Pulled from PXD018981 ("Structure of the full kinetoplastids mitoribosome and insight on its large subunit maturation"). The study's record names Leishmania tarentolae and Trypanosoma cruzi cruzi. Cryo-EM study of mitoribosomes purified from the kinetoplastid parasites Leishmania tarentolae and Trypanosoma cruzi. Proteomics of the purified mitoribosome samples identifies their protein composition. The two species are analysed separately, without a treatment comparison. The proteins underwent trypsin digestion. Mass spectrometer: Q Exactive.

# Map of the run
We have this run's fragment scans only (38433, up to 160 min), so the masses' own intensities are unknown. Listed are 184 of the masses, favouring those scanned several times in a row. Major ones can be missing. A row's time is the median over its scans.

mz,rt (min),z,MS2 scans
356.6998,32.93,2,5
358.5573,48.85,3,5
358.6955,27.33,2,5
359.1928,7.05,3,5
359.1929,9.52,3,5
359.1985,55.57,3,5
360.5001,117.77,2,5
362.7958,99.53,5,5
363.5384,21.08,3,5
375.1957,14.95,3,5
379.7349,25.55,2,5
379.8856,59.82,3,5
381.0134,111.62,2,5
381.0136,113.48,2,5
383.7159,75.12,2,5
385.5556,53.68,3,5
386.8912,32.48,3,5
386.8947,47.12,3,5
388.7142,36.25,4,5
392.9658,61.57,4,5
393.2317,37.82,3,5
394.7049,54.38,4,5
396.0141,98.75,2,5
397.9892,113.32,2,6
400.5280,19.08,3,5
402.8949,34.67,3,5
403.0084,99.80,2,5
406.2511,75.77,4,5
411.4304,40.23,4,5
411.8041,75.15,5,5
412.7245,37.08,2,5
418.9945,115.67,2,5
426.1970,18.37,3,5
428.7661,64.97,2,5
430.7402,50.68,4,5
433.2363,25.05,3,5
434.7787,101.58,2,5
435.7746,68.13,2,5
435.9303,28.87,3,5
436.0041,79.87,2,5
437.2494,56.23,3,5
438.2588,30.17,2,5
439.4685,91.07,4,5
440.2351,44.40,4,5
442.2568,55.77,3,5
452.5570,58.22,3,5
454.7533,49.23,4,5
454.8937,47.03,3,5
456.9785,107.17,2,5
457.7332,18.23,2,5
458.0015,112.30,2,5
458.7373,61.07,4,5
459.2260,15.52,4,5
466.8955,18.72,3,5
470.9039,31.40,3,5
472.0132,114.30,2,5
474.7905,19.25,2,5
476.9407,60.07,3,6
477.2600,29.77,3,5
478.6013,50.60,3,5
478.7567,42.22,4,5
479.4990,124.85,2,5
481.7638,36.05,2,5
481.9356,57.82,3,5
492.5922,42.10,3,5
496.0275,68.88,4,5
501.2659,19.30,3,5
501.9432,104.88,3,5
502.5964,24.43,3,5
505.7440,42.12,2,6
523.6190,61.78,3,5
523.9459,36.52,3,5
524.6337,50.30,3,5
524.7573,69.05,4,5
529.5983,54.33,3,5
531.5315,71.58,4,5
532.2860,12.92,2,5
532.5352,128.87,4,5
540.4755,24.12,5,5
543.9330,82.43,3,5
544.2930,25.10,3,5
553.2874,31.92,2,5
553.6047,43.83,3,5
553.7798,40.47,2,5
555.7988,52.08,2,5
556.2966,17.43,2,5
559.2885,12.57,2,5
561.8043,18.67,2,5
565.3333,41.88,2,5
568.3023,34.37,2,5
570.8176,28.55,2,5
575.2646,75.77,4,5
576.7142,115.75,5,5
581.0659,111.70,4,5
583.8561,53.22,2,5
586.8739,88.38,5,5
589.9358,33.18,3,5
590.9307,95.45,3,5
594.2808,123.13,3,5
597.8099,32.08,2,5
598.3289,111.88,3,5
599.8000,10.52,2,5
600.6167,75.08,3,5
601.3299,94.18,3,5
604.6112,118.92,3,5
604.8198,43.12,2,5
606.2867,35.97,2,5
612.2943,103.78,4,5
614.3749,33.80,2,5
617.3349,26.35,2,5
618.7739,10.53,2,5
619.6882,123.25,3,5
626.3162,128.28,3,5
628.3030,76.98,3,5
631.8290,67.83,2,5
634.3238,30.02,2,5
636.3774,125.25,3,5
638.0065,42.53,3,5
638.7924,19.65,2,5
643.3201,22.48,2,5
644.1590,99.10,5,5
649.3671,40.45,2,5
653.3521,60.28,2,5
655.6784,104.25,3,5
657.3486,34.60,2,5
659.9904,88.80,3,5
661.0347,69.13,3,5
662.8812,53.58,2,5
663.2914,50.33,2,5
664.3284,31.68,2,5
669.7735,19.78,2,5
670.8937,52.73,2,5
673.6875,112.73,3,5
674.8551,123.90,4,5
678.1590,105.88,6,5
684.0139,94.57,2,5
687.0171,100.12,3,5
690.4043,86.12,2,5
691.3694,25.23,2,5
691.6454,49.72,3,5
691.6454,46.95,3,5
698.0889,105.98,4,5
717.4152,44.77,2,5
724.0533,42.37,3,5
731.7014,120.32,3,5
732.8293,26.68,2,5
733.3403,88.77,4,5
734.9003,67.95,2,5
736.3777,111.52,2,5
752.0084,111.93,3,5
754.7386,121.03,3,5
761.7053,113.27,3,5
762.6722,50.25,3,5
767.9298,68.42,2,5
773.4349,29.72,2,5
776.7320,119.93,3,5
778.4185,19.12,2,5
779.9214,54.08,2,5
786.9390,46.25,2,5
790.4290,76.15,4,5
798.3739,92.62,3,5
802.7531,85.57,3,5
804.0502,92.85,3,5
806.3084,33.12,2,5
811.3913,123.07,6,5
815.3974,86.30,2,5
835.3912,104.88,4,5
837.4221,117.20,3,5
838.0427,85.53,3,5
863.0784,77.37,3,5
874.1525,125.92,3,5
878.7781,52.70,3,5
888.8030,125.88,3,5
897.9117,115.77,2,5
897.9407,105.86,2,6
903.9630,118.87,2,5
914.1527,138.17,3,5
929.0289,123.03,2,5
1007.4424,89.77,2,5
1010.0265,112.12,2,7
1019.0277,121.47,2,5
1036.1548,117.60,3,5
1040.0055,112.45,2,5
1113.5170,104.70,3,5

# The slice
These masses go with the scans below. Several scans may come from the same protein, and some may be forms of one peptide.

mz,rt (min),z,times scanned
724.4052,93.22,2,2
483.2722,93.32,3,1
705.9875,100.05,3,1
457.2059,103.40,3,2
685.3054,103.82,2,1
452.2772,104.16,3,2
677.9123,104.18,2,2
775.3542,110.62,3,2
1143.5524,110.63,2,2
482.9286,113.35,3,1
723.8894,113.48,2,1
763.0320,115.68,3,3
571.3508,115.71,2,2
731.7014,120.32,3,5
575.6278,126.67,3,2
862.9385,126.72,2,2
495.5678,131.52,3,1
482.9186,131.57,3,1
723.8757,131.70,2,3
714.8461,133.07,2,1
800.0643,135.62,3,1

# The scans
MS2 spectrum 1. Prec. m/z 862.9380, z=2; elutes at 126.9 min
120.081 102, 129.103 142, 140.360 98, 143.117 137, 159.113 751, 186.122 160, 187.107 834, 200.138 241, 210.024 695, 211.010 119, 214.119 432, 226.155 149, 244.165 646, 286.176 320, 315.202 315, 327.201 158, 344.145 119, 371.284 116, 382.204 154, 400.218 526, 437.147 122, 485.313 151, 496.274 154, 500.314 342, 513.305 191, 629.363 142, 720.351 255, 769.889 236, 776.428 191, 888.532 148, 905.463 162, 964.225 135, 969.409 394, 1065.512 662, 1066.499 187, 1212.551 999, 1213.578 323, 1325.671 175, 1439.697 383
Peak assignments:
244.165 y2 +PK
315.202 y3 +A
500.314 y5 +GK
629.363 y6 +E
776.428 y7 +F
905.463 y8 +E
1065.512 y9 +C(+57.02)
1212.551 y10 +F
1325.671 y11 +I
1439.697 y12 +N
720.351 y12 2+
769.889 y13 2+ +V
187.107 b2 +SV
286.176 b3 +V
400.218 b4 +N
513.305 b5 +I
129.103 y1-H2O
226.155 y2-H2O
382.204 b4-H2O
496.274 b5-NH3
159.113 a2
186.122 int GK
200.138 int KA
214.119 int VN
327.201 int VNI
437.147 int FC(+57.02)E
120.081 F immonium
Proposed sequence: SVVNIFC(+57.02)EFEGKAPK
Match probability: 0.99

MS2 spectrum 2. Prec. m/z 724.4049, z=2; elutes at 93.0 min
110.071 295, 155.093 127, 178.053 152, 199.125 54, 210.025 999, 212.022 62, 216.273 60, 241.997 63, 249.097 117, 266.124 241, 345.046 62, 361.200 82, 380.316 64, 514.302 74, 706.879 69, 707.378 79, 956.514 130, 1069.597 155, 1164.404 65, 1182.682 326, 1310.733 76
Peak assignments:
514.302 y4
956.514 y8
1069.597 y9 +L
1182.682 y10 +I
1310.733 y11 +Q
266.124 b2 +HQ
707.378 b6
249.097 b2-NH3
361.200 b3-H2O
110.071 H immonium
Proposed sequence: HQILNTLNPLER
Match probability: 0.99

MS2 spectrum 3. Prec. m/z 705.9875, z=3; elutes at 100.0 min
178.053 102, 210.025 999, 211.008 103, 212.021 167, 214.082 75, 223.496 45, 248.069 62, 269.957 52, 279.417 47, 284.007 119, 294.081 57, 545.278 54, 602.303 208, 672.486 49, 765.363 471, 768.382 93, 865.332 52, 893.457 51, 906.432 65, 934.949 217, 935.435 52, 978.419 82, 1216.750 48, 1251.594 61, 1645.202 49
Peak assignments:
545.278 y4
602.303 y5 +G
765.363 y6 +Y
893.457 y7 +K
768.382 y12 2+
906.432 y14 2+ +FE
934.949 y15 2+ +G
248.069 b2 +SC(+57.02)
865.332 b7
978.419 b8 +L
Proposed sequence: SC(+57.02)GFEHFLNMKYGNQQR
Match probability: 0.99

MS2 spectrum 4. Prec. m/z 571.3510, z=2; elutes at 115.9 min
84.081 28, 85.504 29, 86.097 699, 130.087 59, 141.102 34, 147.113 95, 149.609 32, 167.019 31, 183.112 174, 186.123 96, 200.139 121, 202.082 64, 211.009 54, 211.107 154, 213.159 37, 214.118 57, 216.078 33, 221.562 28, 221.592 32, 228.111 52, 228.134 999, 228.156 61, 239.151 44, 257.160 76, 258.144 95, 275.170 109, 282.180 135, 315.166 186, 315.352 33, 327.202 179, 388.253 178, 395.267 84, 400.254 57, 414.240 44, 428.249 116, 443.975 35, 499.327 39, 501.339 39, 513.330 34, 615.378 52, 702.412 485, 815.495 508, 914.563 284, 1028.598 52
Peak assignments:
147.113 y1 +K
275.170 y2 +Q
388.253 y3 +L
501.339 y4 +I
615.378 y5 +N
702.412 y6 +S
815.495 y7 +L
914.563 y8 +V
1028.598 y9 +N
228.134 b2 +LN
327.202 b3 +V
130.087 y1-NH3
257.160 y2-H2O
258.144 y2-NH3
211.107 b2-NH3
200.139 a2
186.123 int NV-CO
202.082 int SN
213.159 int VL
214.118 int NV
315.166 int LSN
428.249 int LSNI
84.081 K-NH3 immonium
86.097 L/I immonium
Proposed sequence: LNVLSNILQK
Match probability: 0.99

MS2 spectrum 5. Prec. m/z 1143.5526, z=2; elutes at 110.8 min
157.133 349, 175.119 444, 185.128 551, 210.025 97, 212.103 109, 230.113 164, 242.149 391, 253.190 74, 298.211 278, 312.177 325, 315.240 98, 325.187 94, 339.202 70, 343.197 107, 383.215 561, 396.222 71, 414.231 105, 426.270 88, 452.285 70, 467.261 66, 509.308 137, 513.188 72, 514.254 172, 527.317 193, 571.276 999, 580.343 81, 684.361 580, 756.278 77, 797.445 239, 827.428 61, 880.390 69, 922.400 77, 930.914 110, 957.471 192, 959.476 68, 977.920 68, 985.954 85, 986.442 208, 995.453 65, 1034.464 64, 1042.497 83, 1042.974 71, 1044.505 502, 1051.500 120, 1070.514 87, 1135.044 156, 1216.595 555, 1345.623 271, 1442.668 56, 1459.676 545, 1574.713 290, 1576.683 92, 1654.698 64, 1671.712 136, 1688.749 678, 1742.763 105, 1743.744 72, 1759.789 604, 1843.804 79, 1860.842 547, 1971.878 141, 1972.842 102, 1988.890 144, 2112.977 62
Peak assignments:
175.119 y1 +R
312.177 y2 +H
383.215 y3 +A
514.254 y4 +M
571.276 y5 +G
684.361 y6 +L
797.445 y7 +I
957.471 y8 +C(+57.02)
1044.505 y9 +S
1216.595 y11 +AT
1345.623 y12 +E
1459.676 y13 +N
1574.713 y14 +D
1688.749 y15 +N
1759.789 y16 +A
880.390 y16 2+
1860.842 y17 +T
930.914 y17 2+
1988.890 y18 +Q
1051.500 y19 2+ +I
185.128 b2 +AI
298.211 b3 +I
426.270 b4 +Q
527.317 b5 +T
827.428 b8 +AND
1070.514 b10 +NE
1442.668 y13-NH3
1671.712 y15-NH3
1742.763 y16-NH3
1843.804 y17-NH3
922.400 y17-NH3 2+
1971.878 y18-NH3
985.954 y18-H2O 2+
986.442 y18-NH3 2+
1042.497 y19-H2O 2+
1042.974 y19-NH3 2+
509.308 b5-H2O
580.343 b6-H2O
157.133 a2
1135.044 parent-NH3 2+
212.103 int QT-H2O
230.113 int QT
242.149 int IQ
325.187 int IQT-H2O
343.197 int IQT
414.231 int IQTA
Proposed sequence: AIIQTANDNEATSC(+57.02)ILGMAHR
Match probability: 0.99

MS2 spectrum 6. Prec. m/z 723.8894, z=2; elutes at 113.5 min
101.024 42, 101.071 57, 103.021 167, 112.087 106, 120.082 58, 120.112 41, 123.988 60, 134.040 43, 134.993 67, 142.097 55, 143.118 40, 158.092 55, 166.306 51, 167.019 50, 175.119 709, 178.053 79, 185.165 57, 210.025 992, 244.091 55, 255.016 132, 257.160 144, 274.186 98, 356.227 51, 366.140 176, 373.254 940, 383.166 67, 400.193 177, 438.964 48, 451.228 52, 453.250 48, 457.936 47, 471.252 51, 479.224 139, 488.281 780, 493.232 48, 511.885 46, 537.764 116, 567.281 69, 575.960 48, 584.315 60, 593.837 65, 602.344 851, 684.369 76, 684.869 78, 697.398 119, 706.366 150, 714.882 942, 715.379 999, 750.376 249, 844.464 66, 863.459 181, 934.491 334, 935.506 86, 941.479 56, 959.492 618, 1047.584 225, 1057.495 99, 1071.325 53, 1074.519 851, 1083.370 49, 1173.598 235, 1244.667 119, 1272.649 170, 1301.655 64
Peak assignments:
175.119 y1 +R
274.186 y2 +V
373.254 y3 +V
488.281 y4 +D
750.376 y6 +FD
863.459 y7 +I
934.491 y8 +A
1047.584 y9 +L
602.344 y10 2+ +R
244.091 b2 +QD
400.193 b3 +R
584.315 b5 +LA
697.398 b6 +I
844.464 b7 +F
959.492 b8 +D
1074.519 b9 +D
537.764 b9 2+
1272.649 b11 +VV
158.092 y1-NH3
257.160 y2-NH3
356.227 y3-NH3
471.252 y4-NH3
593.837 y10-NH3 2+
383.166 b3-NH3
567.281 b5-NH3
941.479 b8-H2O
1057.495 b9-NH3
101.071 a1
1244.667 a11
714.882 parent-H2O 2+
715.379 parent-NH3 2+
112.087 R-NH3 immonium
120.082 F immonium
Proposed sequence: QDRLAIFDDVVR
Match probability: 0.99

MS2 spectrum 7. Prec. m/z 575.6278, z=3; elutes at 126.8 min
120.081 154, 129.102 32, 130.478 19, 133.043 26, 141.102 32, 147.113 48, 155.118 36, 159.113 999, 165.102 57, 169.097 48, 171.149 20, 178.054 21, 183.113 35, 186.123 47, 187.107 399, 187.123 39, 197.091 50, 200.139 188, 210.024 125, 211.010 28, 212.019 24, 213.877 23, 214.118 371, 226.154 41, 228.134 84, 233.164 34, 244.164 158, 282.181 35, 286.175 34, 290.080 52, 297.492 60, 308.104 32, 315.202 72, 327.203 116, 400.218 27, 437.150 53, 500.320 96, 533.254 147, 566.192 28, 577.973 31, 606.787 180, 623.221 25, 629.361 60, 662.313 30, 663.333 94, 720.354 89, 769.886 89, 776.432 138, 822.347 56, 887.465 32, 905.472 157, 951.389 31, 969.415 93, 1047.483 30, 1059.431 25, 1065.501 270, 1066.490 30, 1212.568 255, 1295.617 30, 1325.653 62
The same neutral mass as scan 1, at another charge and at about the same time. Shared peaks include scan 1's y6, y7, y8, y9, y10, y11, y12 2+ and y13 2+.
Peak assignments:
147.113 y1 +K
244.164 y2 +P
315.202 y3 +A
500.320 y5 +GK
629.361 y6 +E
776.432 y7 +F
905.472 y8 +E
1065.501 y9 +C(+57.02)
533.254 y9 2+
1212.568 y10 +F
606.787 y10 2+
1325.653 y11 +I
663.333 y11 2+
720.354 y12 2+ +N
769.886 y13 2+ +V
187.107 b2 +SV
286.175 b3 +V
400.218 b4 +N
129.102 y1-H2O
226.154 y2-H2O
887.465 y8-H2O
1047.483 y9-H2O
169.097 b2-H2O
159.113 a2
186.123 int GK
200.139 int KA
214.118 int VN
228.134 int NI
290.080 int C(+57.02)E
308.104 int FC(+57.02)
327.203 int VNI
437.150 int FC(+57.02)E
566.192 int C(+57.02)EFE
120.081 F immonium
133.043 C(cam) immonium
Proposed sequence: SVVNIFC(+57.02)EFEGKAPK
Match probability: 0.99

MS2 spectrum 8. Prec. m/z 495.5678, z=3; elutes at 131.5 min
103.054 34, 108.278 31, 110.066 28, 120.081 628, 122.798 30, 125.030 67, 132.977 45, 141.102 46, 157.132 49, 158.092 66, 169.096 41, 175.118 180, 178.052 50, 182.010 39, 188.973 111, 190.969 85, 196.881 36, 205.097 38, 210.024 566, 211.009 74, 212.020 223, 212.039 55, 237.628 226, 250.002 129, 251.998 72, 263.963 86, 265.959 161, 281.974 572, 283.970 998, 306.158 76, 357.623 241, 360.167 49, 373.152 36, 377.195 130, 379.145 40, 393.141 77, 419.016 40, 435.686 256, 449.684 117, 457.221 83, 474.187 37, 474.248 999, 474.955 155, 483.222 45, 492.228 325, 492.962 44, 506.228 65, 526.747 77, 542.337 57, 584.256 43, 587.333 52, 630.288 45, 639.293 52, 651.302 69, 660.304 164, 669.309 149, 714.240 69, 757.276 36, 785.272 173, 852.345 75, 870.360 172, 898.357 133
Peak assignments:
175.118 y1 +R
306.158 y2 +M
377.195 y3 +A
474.248 y4 +P
237.628 y4 2+
587.333 y5 +I
526.747 y10 2+
584.256 y11 2+ +D
669.309 y13 2+ +GL
205.097 b2 +FG
714.240 b7
785.272 b8 +A
898.357 b9 +L
158.092 y1-NH3
360.167 y3-NH3
457.221 y4-NH3
660.304 y13-H2O 2+
757.276 a8
870.360 a9
120.081 F immonium
Proposed sequence: FGLDGGEALIPAMR, carrying a calcium ion in place of two protons (+37.947 Da) at an undetermined site
Match probability: 0.90

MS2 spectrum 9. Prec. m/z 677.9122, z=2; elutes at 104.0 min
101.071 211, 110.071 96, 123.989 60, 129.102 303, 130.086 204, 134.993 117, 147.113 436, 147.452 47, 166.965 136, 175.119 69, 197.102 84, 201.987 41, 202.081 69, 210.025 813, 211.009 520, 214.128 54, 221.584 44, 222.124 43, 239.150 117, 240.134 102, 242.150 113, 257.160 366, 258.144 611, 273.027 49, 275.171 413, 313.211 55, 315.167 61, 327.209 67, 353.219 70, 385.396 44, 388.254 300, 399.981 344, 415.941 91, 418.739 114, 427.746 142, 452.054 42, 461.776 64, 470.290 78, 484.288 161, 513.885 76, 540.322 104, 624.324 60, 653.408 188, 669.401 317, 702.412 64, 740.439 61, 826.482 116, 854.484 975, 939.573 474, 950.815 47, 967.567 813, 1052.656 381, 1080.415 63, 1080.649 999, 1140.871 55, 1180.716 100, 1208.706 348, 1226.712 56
Against scan 4, the neutral mass is about 213.12 Da heavier. Shared peaks include scan 4's y1, y2, y3 and y6. Moved by the same mass: that scan's b3 to 540.322 (b5 here).
Peak assignments:
147.113 y1 +K
275.171 y2 +Q
388.254 y3 +L
702.412 y6 +SNI
214.128 b2 +GR
327.209 b3 +L
540.322 b5 +NV
653.408 b6 +L
740.439 b7 +S
854.484 b8 +N
427.746 b8 2+
967.567 b9 +I
484.288 b9 2+
1080.649 b10 +L
1208.706 b11 +Q
129.102 y1-H2O
130.086 y1-NH3
257.160 y2-H2O
258.144 y2-NH3
197.102 b2-NH3
418.739 b8-H2O 2+
826.482 a8
939.573 a9
1052.656 a10
1180.716 a11
669.401 parent-NH3 2+
202.081 int SN
242.150 int LQ
315.167 int LSN
101.071 Q immonium
Proposed sequence: GRLNVLSNILQK
Match probability: 0.99

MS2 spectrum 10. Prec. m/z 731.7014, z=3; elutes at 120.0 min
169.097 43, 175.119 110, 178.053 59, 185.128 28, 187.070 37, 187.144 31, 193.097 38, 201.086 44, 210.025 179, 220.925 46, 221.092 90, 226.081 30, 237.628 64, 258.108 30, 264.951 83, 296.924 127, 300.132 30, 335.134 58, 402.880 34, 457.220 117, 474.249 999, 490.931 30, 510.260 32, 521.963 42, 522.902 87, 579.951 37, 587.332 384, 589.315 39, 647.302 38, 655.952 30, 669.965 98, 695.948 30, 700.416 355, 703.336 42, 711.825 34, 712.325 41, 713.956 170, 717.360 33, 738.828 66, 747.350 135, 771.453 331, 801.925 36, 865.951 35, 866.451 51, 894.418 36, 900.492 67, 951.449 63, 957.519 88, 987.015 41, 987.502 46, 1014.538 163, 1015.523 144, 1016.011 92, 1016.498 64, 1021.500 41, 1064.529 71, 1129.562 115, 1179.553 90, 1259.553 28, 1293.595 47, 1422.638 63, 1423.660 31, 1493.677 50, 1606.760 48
Against scan 8, this peptide measures about 708.40 Da heavier. The peaks in common include scan 8's y1, y4, y4 2+ and y5. Moved by the same mass: that scan's b7 to 1422.638 (b13 here), b8 to 1493.677 (b14 here), b9 to 1606.760 (b15 here), y2 to 1014.538 (y10 here).
Peak assignments:
175.119 y1 +R
474.249 y4 +PAM
237.628 y4 2+
587.332 y5 +I
700.416 y6 +L
771.453 y7 +A
900.492 y8 +E
957.519 y9 +G
1014.538 y10 +G
1129.562 y11 +D
801.925 y15 2+
865.951 y16 2+ +Q
1015.523 y19 2+ +GNQ
221.092 b2 +YG
335.134 b3 +N
747.350 b6 +QQR
894.418 b7 +F
951.449 b8 +G
1064.529 b9 +L
1179.553 b10 +D
1293.595 b12 +GG
647.302 b12 2+
1422.638 b13 +E
711.825 b13 2+
1493.677 b14 +A
1606.760 b15 +L
457.220 y4-NH3
738.828 b14-NH3 2+
193.097 a2
169.097 int PA
185.128 int AL
187.070 int GE
201.086 int EA
258.108 int GEA
300.132 int GNQ
712.325 b13 2+ isotope
866.451 y16 2+ isotope
Proposed sequence: YGNQQRFGLDGGEALIPAMR
Match probability: 0.99

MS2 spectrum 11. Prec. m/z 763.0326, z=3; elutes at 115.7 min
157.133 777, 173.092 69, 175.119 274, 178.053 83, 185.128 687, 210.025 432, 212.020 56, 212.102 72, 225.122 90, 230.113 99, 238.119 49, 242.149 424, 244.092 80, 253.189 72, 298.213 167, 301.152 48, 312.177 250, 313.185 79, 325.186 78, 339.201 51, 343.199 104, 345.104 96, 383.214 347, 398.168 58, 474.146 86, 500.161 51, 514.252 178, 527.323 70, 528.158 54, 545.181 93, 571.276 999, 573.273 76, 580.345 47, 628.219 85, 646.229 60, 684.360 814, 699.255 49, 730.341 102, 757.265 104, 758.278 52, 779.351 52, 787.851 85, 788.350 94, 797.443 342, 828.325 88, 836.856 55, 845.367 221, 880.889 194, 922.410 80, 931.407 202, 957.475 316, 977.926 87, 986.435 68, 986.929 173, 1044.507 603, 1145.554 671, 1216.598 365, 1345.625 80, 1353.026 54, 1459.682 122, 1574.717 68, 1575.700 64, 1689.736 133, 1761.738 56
Against scan 5, this peptide measures about 0.99 Da heavier. Recurring here: that scan's y6, y7, y8, y9, y11, y12, y13 and y14. Moved by the same mass, divided by the ion's charge: that scan's y15 to 1689.736, y16 2+ to 880.889, y17 2+ to 931.407.
Peak assignments:
175.119 y1 +R
312.177 y2 +H
383.214 y3 +A
514.252 y4 +M
571.276 y5 +G
684.360 y6 +L
797.443 y7 +I
957.475 y8 +C(+57.02)
1044.507 y9 +S
1145.554 y10 +T
573.273 y10 2+
1216.598 y11 +A
1345.625 y12 +E
1459.682 y13 +N
730.341 y13 2+
1574.717 y14 +D
787.851 y14 2+
1689.736 y15 +N(+0.98)
845.367 y15 2+
880.889 y16 2+ +A
931.407 y17 2+ +T
185.128 b2 +AI
298.213 b3 +I
527.323 b5 +QT
779.351 y14-NH3 2+
836.856 y15-NH3 2+
922.410 y17-H2O 2+
986.435 y18-H2O 2+
986.929 y18-NH3 2+
580.345 b6-H2O
157.133 a2
173.092 int TA
212.102 int QT-H2O
230.113 int QT
242.149 int IQ
244.092 int NE
301.152 int QTA
325.186 int IQT-H2O
343.199 int IQT
345.104 int N(+0.98)DN
474.146 int N(+0.98)DNE
788.350 y14 2+ isotope
Proposed sequence: AIIQTAN(+0.98)DNEATSC(+57.02)ILGMAHR
Match probability: 0.95

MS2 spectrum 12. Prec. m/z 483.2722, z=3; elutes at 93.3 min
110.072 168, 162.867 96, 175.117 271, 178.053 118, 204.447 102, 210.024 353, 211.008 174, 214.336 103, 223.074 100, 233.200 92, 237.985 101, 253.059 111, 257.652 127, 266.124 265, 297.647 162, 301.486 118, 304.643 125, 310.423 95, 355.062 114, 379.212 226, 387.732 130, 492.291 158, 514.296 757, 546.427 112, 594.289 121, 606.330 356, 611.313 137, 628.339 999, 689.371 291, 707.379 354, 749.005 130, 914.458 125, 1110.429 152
Same neutral mass as scan 2, at another charge and at about the same time. The peaks in common include scan 2's b2, b6 and y4.
Peak assignments:
175.117 y1 +R
514.296 y4 +PLE
257.652 y4 2+
628.339 y5 +N
266.124 b2 +HQ
379.212 b3 +I
492.291 b4 +L
606.330 b5 +N
707.379 b6 +T
611.313 y5-NH3
689.371 b6-H2O
110.072 H immonium
Proposed sequence: HQILNTLNPLER
Match probability: 0.99

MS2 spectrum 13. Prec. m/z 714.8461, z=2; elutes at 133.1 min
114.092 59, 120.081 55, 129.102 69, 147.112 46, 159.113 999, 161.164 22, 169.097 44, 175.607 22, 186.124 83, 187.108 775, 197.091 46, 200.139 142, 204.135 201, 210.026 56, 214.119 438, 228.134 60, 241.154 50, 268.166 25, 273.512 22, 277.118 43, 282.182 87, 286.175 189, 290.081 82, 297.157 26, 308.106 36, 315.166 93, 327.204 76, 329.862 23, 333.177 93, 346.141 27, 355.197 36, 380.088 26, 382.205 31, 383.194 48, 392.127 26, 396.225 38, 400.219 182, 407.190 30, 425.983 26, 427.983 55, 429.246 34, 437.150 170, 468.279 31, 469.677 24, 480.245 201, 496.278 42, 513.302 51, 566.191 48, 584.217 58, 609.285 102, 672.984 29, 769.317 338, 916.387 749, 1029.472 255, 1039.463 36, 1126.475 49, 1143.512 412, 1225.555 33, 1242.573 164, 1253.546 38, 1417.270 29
Relative to scan 1, this peptide measures about 296.18 Da lighter. The peaks in common include scan 1's b2, b3, b4 and b5. Shifted by that mass: that scan's y5 to 204.135 (y2 here), y6 to 333.177 (y3 here), y7 to 480.245 (y4 here), y8 to 609.285 (y5 here), y9 to 769.317 (y6 here).
Peak assignments:
147.112 y1 +K
204.135 y2 +G
333.177 y3 +E
480.245 y4 +F
609.285 y5 +E
769.317 y6 +C(+57.02)
916.387 y7 +F
1029.472 y8 +I
1143.512 y9 +N
1242.573 y10 +V
187.108 b2 +SV
286.175 b3 +V
400.219 b4 +N
513.302 b5 +I
1225.555 b10
129.102 y1-H2O
186.124 y2-H2O
315.166 y3-H2O
169.097 b2-H2O
268.166 b3-H2O
382.205 b4-H2O
383.194 b4-NH3
496.278 b5-NH3
159.113 a2
200.139 int NI-CO
214.119 int VN
228.134 int NI
277.118 int EF
290.081 int C(+57.02)E
308.106 int FC(+57.02)
327.204 int VNI
437.150 int FC(+57.02)E
566.191 int C(+57.02)EFE
584.217 int FC(+57.02)EF
120.081 F immonium
Proposed sequence: SVVNIFC(+57.02)EFEGK
Match probability: 0.99

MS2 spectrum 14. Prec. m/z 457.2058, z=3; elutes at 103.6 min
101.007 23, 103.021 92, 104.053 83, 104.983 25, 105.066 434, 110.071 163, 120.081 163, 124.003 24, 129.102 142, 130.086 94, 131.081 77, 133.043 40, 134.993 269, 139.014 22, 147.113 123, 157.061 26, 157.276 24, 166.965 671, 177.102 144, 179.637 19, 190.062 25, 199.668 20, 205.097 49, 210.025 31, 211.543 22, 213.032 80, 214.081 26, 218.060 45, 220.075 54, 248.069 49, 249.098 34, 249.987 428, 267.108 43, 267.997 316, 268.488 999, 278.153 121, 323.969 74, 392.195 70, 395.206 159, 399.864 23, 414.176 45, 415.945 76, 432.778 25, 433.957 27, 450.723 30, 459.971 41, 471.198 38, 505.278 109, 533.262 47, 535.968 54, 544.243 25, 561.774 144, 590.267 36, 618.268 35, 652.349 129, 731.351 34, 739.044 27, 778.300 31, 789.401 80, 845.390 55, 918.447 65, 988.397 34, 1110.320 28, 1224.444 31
Relative to scan 3, this peptide measures about 746.35 Da lighter. Recurring here: scan 3's b2. Shifted by that mass, divided by the ion's charge: that scan's y7 to 147.113 (y1 here), y12 2+ to 395.206 (y6 2+ here), y14 2+ to 533.262 (y8 2+ here), y15 2+ to 561.774 (y9 2+ here).
Peak assignments:
147.113 y1 +K
278.153 y2 +M
392.195 y3 +N
505.278 y4 +L
652.349 y5 +F
789.401 y6 +H
395.206 y6 2+
918.447 y7 +E
533.262 y8 2+ +F
561.774 y9 2+ +G
248.069 b2 +SC(+57.02)
129.102 y1-H2O
130.086 y1-NH3
450.723 y7-H2O 2+
220.075 a2
414.176 int FEH
471.198 int GFEH
104.053 M immonium
110.071 H immonium
120.081 F immonium
133.043 C(cam) immonium
Proposed sequence: SC(+57.02)GFEHFLNMK
Match probability: 0.99

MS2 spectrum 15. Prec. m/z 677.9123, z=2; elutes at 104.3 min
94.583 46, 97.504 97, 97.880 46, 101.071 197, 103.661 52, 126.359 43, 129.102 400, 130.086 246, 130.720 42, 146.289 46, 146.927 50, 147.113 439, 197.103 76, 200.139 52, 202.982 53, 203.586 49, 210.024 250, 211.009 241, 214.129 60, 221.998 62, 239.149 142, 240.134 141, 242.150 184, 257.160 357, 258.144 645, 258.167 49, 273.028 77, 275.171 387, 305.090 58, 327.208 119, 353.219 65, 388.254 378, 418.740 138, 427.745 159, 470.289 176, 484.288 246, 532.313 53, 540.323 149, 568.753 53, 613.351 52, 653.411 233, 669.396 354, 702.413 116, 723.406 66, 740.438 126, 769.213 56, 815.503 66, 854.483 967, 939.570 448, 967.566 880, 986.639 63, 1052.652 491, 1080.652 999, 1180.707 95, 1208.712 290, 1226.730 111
The same precursor as scan 9 and at about the same time. The peaks in common include that scan's b9, b9 2+, b10, b11, y1, y2, y3 and y6.
Peak assignments:
147.113 y1 +K
275.171 y2 +Q
388.254 y3 +L
702.413 y6 +SNI
815.503 y7 +L
214.129 b2 +GR
540.323 b5 +LNV
653.411 b6 +L
740.438 b7 +S
854.483 b8 +N
427.745 b8 2+
967.566 b9 +I
484.288 b9 2+
1080.652 b10 +L
1208.712 b11 +Q
129.102 y1-H2O
130.086 y1-NH3
257.160 y2-H2O
258.144 y2-NH3
197.103 b2-NH3
723.406 b7-NH3
418.740 b8-H2O 2+
532.313 b10-NH3 2+
939.570 a9
1052.652 a10
1180.707 a11
669.396 parent-NH3 2+
242.150 int LQ
101.071 Q immonium
Proposed sequence: GRLNVLSNILQK
Match probability: 0.99

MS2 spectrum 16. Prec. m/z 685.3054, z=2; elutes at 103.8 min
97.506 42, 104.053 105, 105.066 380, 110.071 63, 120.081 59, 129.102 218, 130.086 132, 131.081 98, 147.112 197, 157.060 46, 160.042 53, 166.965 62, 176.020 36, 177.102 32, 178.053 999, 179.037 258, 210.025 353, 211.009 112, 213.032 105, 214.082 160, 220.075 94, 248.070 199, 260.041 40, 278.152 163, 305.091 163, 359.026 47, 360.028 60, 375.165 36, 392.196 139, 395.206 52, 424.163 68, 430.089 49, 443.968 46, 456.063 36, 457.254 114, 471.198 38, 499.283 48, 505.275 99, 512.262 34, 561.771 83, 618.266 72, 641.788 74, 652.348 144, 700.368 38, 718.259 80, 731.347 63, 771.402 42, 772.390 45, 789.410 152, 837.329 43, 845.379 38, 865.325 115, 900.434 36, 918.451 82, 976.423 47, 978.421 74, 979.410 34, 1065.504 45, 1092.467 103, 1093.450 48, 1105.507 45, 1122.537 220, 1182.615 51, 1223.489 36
Same neutral mass as scan 14, in a different charge state and at about the same time. Recurring here: that scan's y2, y3, y4, y5, y6, y6 2+, y7 and y9 2+.
Peak assignments:
147.112 y1 +K
278.152 y2 +M
392.196 y3 +N
505.275 y4 +L
652.348 y5 +F
789.410 y6 +H
395.206 y6 2+
918.451 y7 +E
1065.504 y8 +F
1122.537 y9 +G
561.771 y9 2+
641.788 y10 2+ +C(+57.02)
248.070 b2 +SC(+57.02)
305.091 b3 +G
718.259 b6 +FEH
865.325 b7 +F
978.421 b8 +L
1092.467 b9 +N
1223.489 b10 +M
129.102 y1-H2O
130.086 y1-NH3
375.165 y3-NH3
900.434 y7-H2O
1105.507 y9-NH3
424.163 b7-H2O 2+
220.075 a2
837.329 a7
471.198 int GFEH
512.262 int HFLN
104.053 M immonium
110.071 H immonium
120.081 F immonium
Proposed sequence: SC(+57.02)GFEHFLNMK
Match probability: 0.99

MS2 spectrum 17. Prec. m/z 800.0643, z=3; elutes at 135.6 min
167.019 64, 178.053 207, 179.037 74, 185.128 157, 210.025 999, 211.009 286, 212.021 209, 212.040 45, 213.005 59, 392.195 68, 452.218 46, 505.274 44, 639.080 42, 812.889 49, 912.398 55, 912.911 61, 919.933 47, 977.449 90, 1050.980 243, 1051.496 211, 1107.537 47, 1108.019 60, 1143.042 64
Peak assignments:
392.195 y3 +NMK
505.274 y4 +L
812.889 y13 2+
919.933 y15 2+ +DV
977.449 y16 2+ +D
1050.980 y17 2+ +F
1143.042 y19 2+ +AI
185.128 b2 +LA
Proposed sequence: LAIFDDVVRSC(+57.02)GFEHFLNMK
Match probability: 0.90

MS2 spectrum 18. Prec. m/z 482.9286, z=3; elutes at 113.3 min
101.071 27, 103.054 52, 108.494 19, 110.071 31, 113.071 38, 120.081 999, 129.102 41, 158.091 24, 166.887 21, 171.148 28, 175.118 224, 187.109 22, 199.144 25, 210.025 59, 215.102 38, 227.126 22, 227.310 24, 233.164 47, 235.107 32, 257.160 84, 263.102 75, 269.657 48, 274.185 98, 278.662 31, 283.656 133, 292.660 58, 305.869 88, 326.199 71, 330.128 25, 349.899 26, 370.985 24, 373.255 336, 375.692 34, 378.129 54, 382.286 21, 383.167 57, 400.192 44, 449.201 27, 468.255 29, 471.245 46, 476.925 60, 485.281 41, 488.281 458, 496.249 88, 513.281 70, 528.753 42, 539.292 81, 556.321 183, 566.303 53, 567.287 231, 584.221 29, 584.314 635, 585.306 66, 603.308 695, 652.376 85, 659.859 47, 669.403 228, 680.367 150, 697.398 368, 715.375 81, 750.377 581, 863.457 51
The same neutral mass as scan 6, at another charge and at about the same time. Shared peaks include scan 6's b5, b6, y1, y2, y3, y4, y6 and y7.
Peak assignments:
175.118 y1 +R
274.185 y2 +V
373.255 y3 +V
488.281 y4 +D
603.308 y5 +D
750.377 y6 +F
375.692 y6 2+
863.457 y7 +I
659.859 y11 2+
400.192 b3 +QDR
513.281 b4 +L
584.314 b5 +A
292.660 b5 2+
697.398 b6 +I
158.091 y1-NH3
257.160 y2-NH3
383.167 b3-NH3
496.249 b4-NH3
566.303 b5-H2O
567.287 b5-NH3
283.656 b5-H2O 2+
680.367 b6-NH3
471.245 b8-H2O 2+
528.753 b9-H2O 2+
101.071 a1
485.281 a4
556.321 a5
669.403 a6
476.925 parent-H2O 3+
171.148 int VV-CO
187.109 int DV-CO
199.144 int VV
215.102 int DV
235.107 int FD-CO
263.102 int FD
330.128 int DDV
378.129 int FDD
120.081 F immonium
Proposed sequence: QDRLAIFDDVVR
Match probability: 0.99

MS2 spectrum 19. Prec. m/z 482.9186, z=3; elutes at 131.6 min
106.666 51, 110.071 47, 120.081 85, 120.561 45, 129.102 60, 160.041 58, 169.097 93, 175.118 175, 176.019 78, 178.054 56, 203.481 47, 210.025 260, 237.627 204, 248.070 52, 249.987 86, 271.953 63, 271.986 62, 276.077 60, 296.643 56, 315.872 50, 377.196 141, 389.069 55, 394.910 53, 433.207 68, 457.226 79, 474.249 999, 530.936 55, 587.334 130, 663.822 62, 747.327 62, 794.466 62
Against scan 8, this peptide measures about 37.95 Da lighter. The peaks in common include scan 8's y1, y3, y4, y4 2+ and y5. Moved by the same mass: that scan's b8 to 747.327.
Peak assignments:
175.118 y1 +R
377.196 y3 +AM
474.249 y4 +P
237.627 y4 2+
587.334 y5 +I
433.207 b4
747.327 b8
457.226 y4-NH3
169.097 int PA
120.081 F immonium
Proposed sequence: FGLDGGEALIPAMR
Match probability: 0.90

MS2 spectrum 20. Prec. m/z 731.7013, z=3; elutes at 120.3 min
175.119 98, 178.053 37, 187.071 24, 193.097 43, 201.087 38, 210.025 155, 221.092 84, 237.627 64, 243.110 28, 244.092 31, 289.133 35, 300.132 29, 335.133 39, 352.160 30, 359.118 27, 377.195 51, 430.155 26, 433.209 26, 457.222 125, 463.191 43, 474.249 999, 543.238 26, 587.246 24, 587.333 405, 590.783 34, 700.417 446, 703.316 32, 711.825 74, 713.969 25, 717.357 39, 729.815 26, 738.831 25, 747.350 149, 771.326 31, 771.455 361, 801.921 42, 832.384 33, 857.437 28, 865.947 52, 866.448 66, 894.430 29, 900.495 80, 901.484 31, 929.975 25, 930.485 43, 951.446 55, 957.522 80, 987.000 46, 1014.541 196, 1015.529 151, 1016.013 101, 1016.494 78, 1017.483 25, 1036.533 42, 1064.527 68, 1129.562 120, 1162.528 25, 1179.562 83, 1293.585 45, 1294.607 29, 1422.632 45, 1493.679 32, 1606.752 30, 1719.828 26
The same precursor as scan 10 and at about the same time. The peaks in common include that scan's y7, y8, y9, y10, y11, y15 2+, y16 2+ and y19 2+.
Peak assignments:
175.119 y1 +R
377.195 y3 +AM
474.249 y4 +P
237.627 y4 2+
587.333 y5 +I
700.417 y6 +L
771.455 y7 +A
900.495 y8 +E
957.522 y9 +G
1014.541 y10 +G
1129.562 y11 +D
801.921 y15 2+
865.947 y16 2+ +Q
929.975 y17 2+ +Q
987.000 y18 2+ +N
1015.529 y19 2+ +G
221.092 b2 +YG
335.133 b3 +N
463.191 b4 +Q
747.350 b6 +QR
894.430 b7 +F
951.446 b8 +G
1064.527 b9 +L
1179.562 b10 +D
1293.585 b12 +GG
1422.632 b13 +E
711.825 b13 2+
1493.679 b14 +A
1606.752 b15 +L
1719.828 b16 +I
289.133 y2-NH3
457.222 y4-NH3
857.437 y16-NH3 2+
1162.528 b10-NH3
703.316 b13-NH3 2+
738.831 b14-NH3 2+
193.097 a2
1036.533 a9
187.071 int GE
201.087 int EA
243.110 int NQ
244.092 int GGE
300.132 int GNQ
359.118 int DGGE
433.209 int FGLD
866.448 y16 2+ isotope
930.485 y17 2+ isotope
Proposed sequence: YGNQQRFGLDGGEALIPAMR
Match probability: 0.99

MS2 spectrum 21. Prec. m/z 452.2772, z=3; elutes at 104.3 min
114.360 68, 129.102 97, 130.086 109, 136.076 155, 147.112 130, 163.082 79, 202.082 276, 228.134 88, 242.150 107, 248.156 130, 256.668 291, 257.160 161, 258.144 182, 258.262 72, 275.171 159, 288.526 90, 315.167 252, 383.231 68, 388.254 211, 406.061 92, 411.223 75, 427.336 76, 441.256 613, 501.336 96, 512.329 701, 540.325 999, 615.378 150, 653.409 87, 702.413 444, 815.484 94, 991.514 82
The same neutral mass as scan 9, at another charge and at about the same time. The peaks in common include scan 9's b5, b6, y1, y2, y3 and y6.
Peak assignments:
147.112 y1 +K
275.171 y2 +Q
388.254 y3 +L
501.336 y4 +I
615.378 y5 +N
702.413 y6 +S
815.484 y7 +L
441.256 b4
540.325 b5 +V
653.409 b6 +L
129.102 y1-H2O
130.086 y1-NH3
257.160 y2-H2O
258.144 y2-NH3
512.329 a5
202.082 int SN
228.134 int LN
242.150 int LQ
315.167 int LSN
Proposed sequence: GRLNVLSNILQK
Match probability: 0.99

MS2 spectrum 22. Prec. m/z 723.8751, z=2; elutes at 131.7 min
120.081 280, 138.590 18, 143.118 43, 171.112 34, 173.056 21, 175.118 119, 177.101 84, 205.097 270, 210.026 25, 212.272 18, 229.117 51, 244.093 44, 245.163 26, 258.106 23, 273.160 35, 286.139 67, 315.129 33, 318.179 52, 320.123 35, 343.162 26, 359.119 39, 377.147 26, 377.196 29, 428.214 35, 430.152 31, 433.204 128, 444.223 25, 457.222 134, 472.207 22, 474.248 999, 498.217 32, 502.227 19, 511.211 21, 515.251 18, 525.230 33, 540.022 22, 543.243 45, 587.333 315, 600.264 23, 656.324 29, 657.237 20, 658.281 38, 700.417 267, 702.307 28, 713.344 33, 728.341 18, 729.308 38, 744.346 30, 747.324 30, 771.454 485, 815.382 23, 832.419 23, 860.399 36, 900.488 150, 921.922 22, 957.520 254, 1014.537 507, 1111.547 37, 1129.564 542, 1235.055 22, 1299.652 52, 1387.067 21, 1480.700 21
Same neutral mass as scan 19, at another charge and at about the same time. The peaks in common include that scan's b4, b8, y1, y3, y4 and y5.
Peak assignments:
175.118 y1 +R
377.196 y3 +AM
474.248 y4 +P
587.333 y5 +I
700.417 y6 +L
771.454 y7 +A
900.488 y8 +E
957.520 y9 +G
1014.537 y10 +G
1129.564 y11 +D
1299.652 y13 +GL
205.097 b2 +FG
318.179 b3 +L
433.204 b4 +D
747.324 b8
860.399 b9 +L
457.222 y4-NH3
1111.547 y11-H2O
658.281 b7-H2O
729.308 b8-H2O
177.101 a2
832.419 a9
143.118 int GL-CO
171.112 int GL
173.056 int DG
229.117 int LD
244.093 int GGE
258.106 int GEA
286.139 int GLD
315.129 int GGEA
343.162 int GLDG
359.119 int DGGE
120.081 F immonium
Proposed sequence: FGLDGGEALIPAMR
Match probability: 0.99

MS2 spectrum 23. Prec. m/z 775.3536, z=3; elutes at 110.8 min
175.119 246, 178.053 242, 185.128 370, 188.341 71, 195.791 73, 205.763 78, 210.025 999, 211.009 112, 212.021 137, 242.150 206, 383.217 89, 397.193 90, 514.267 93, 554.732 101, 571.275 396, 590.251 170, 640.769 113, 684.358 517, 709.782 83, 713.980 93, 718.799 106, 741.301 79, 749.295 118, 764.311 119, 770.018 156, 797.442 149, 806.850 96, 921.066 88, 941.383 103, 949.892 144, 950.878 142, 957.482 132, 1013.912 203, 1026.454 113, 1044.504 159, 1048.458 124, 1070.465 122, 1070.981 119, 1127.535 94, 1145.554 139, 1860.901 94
Compared with scan 5, this peptide measures about 37.95 Da heavier. Recurring here: that scan's b2, y1, y3, y5, y6, y7, y8 and y9. Shifted by that mass, divided by the ion's charge: scan 5's y17 2+ to 949.892, y19 2+ to 1070.465.
Peak assignments:
175.119 y1 +R
383.217 y3 +AH
571.275 y5 +GM
684.358 y6 +L
797.442 y7 +I
957.482 y8 +C(+57.02)
1044.504 y9 +S
1145.554 y10 +T
949.892 y17 2+
1013.912 y18 2+ +Q
1070.465 y19 2+ +I
713.980 y19 3+
185.128 b2 +AI
1127.535 y10-H2O
941.383 y17-NH3 2+
242.150 int IQ
Proposed sequence: AIIQTANDNEATSC(+57.02)ILGMAHR and a calcium ion in place of two protons (+37.947 Da), position not fixed by the fragments
Match probability: 0.90

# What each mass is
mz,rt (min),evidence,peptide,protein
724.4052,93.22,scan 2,HQILNTLNPLER,Transketolase-like pyrimidine-binding domain-containing protein (A0A7J6YAD1)
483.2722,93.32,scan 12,HQILNTLNPLER,Transketolase-like pyrimidine-binding domain-containing protein (A0A7J6YAD1)
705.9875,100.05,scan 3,SC(+57.02)GFEHFLNMKYGNQQR,Transketolase-like pyrimidine-binding domain-containing protein (A0A7J6YAD1)
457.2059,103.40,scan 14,SC(+57.02)GFEHFLNMK,Transketolase-like pyrimidine-binding domain-containing protein (A0A7J6YAD1)
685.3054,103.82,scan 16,SC(+57.02)GFEHFLNMK,Transketolase-like pyrimidine-binding domain-containing protein (A0A7J6YAD1)
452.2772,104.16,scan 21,GRLNVLSNILQK,Transketolase-like pyrimidine-binding domain-containing protein (A0A7J6YAD1)
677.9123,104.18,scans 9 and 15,GRLNVLSNILQK,Transketolase-like pyrimidine-binding domain-containing protein (A0A7J6YAD1)
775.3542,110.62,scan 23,"AIIQTANDNEATSC(+57.02)ILGMAHR plus a calcium ion in place of two protons (+37.947 Da), site not determined",Transketolase-like pyrimidine-binding domain-containing protein (A0A7J6YAD1)
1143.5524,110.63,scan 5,AIIQTANDNEATSC(+57.02)ILGMAHR,Transketolase-like pyrimidine-binding domain-containing protein (A0A7J6YAD1)
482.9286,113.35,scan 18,QDRLAIFDDVVR,Transketolase-like pyrimidine-binding domain-containing protein (A0A7J6YAD1)
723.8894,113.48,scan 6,QDRLAIFDDVVR,Transketolase-like pyrimidine-binding domain-containing protein (A0A7J6YAD1)
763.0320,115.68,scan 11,AIIQTAN(+0.98)DNEATSC(+57.02)ILGMAHR,Transketolase-like pyrimidine-binding domain-containing protein (A0A7J6YAD1)
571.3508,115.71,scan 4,LNVLSNILQK,Transketolase-like pyrimidine-binding domain-containing protein (A0A7J6YAD1)
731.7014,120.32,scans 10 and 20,YGNQQRFGLDGGEALIPAMR,Transketolase-like pyrimidine-binding domain-containing protein (A0A7J6YAD1)
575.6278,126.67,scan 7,SVVNIFC(+57.02)EFEGKAPK,Transketolase-like pyrimidine-binding domain-containing protein (A0A7J6YAD1)
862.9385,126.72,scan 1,SVVNIFC(+57.02)EFEGKAPK,Transketolase-like pyrimidine-binding domain-containing protein (A0A7J6YAD1)
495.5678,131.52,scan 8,FGLDGGEALIPAMR with a calcium ion in place of two protons (+37.947 Da); the site is not settled,Transketolase-like pyrimidine-binding domain-containing protein (A0A7J6YAD1)
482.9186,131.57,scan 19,FGLDGGEALIPAMR,Transketolase-like pyrimidine-binding domain-containing protein (A0A7J6YAD1)
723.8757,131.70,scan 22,FGLDGGEALIPAMR,Transketolase-like pyrimidine-binding domain-containing protein (A0A7J6YAD1)
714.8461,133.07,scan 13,SVVNIFC(+57.02)EFEGK,Transketolase-like pyrimidine-binding domain-containing protein (A0A7J6YAD1)
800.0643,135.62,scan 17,LAIFDDVVRSC(+57.02)GFEHFLNMK,Transketolase-like pyrimidine-binding domain-containing protein (A0A7J6YAD1)

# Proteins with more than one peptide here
- Scans 1, 2, 3, 4, 5, 6, 7, 8, 9, 10, 11, 12, 13, 14, 15, 16, 17, 18, 19, 20, 21, 22 and 23: 12 peptides of Transketolase-like pyrimidine-binding domain-containing protein (ECC02_003655, A0A7J6YAD1, Trypanosoma cruzi). These scans cover residues 210-312 of its 1007 residues.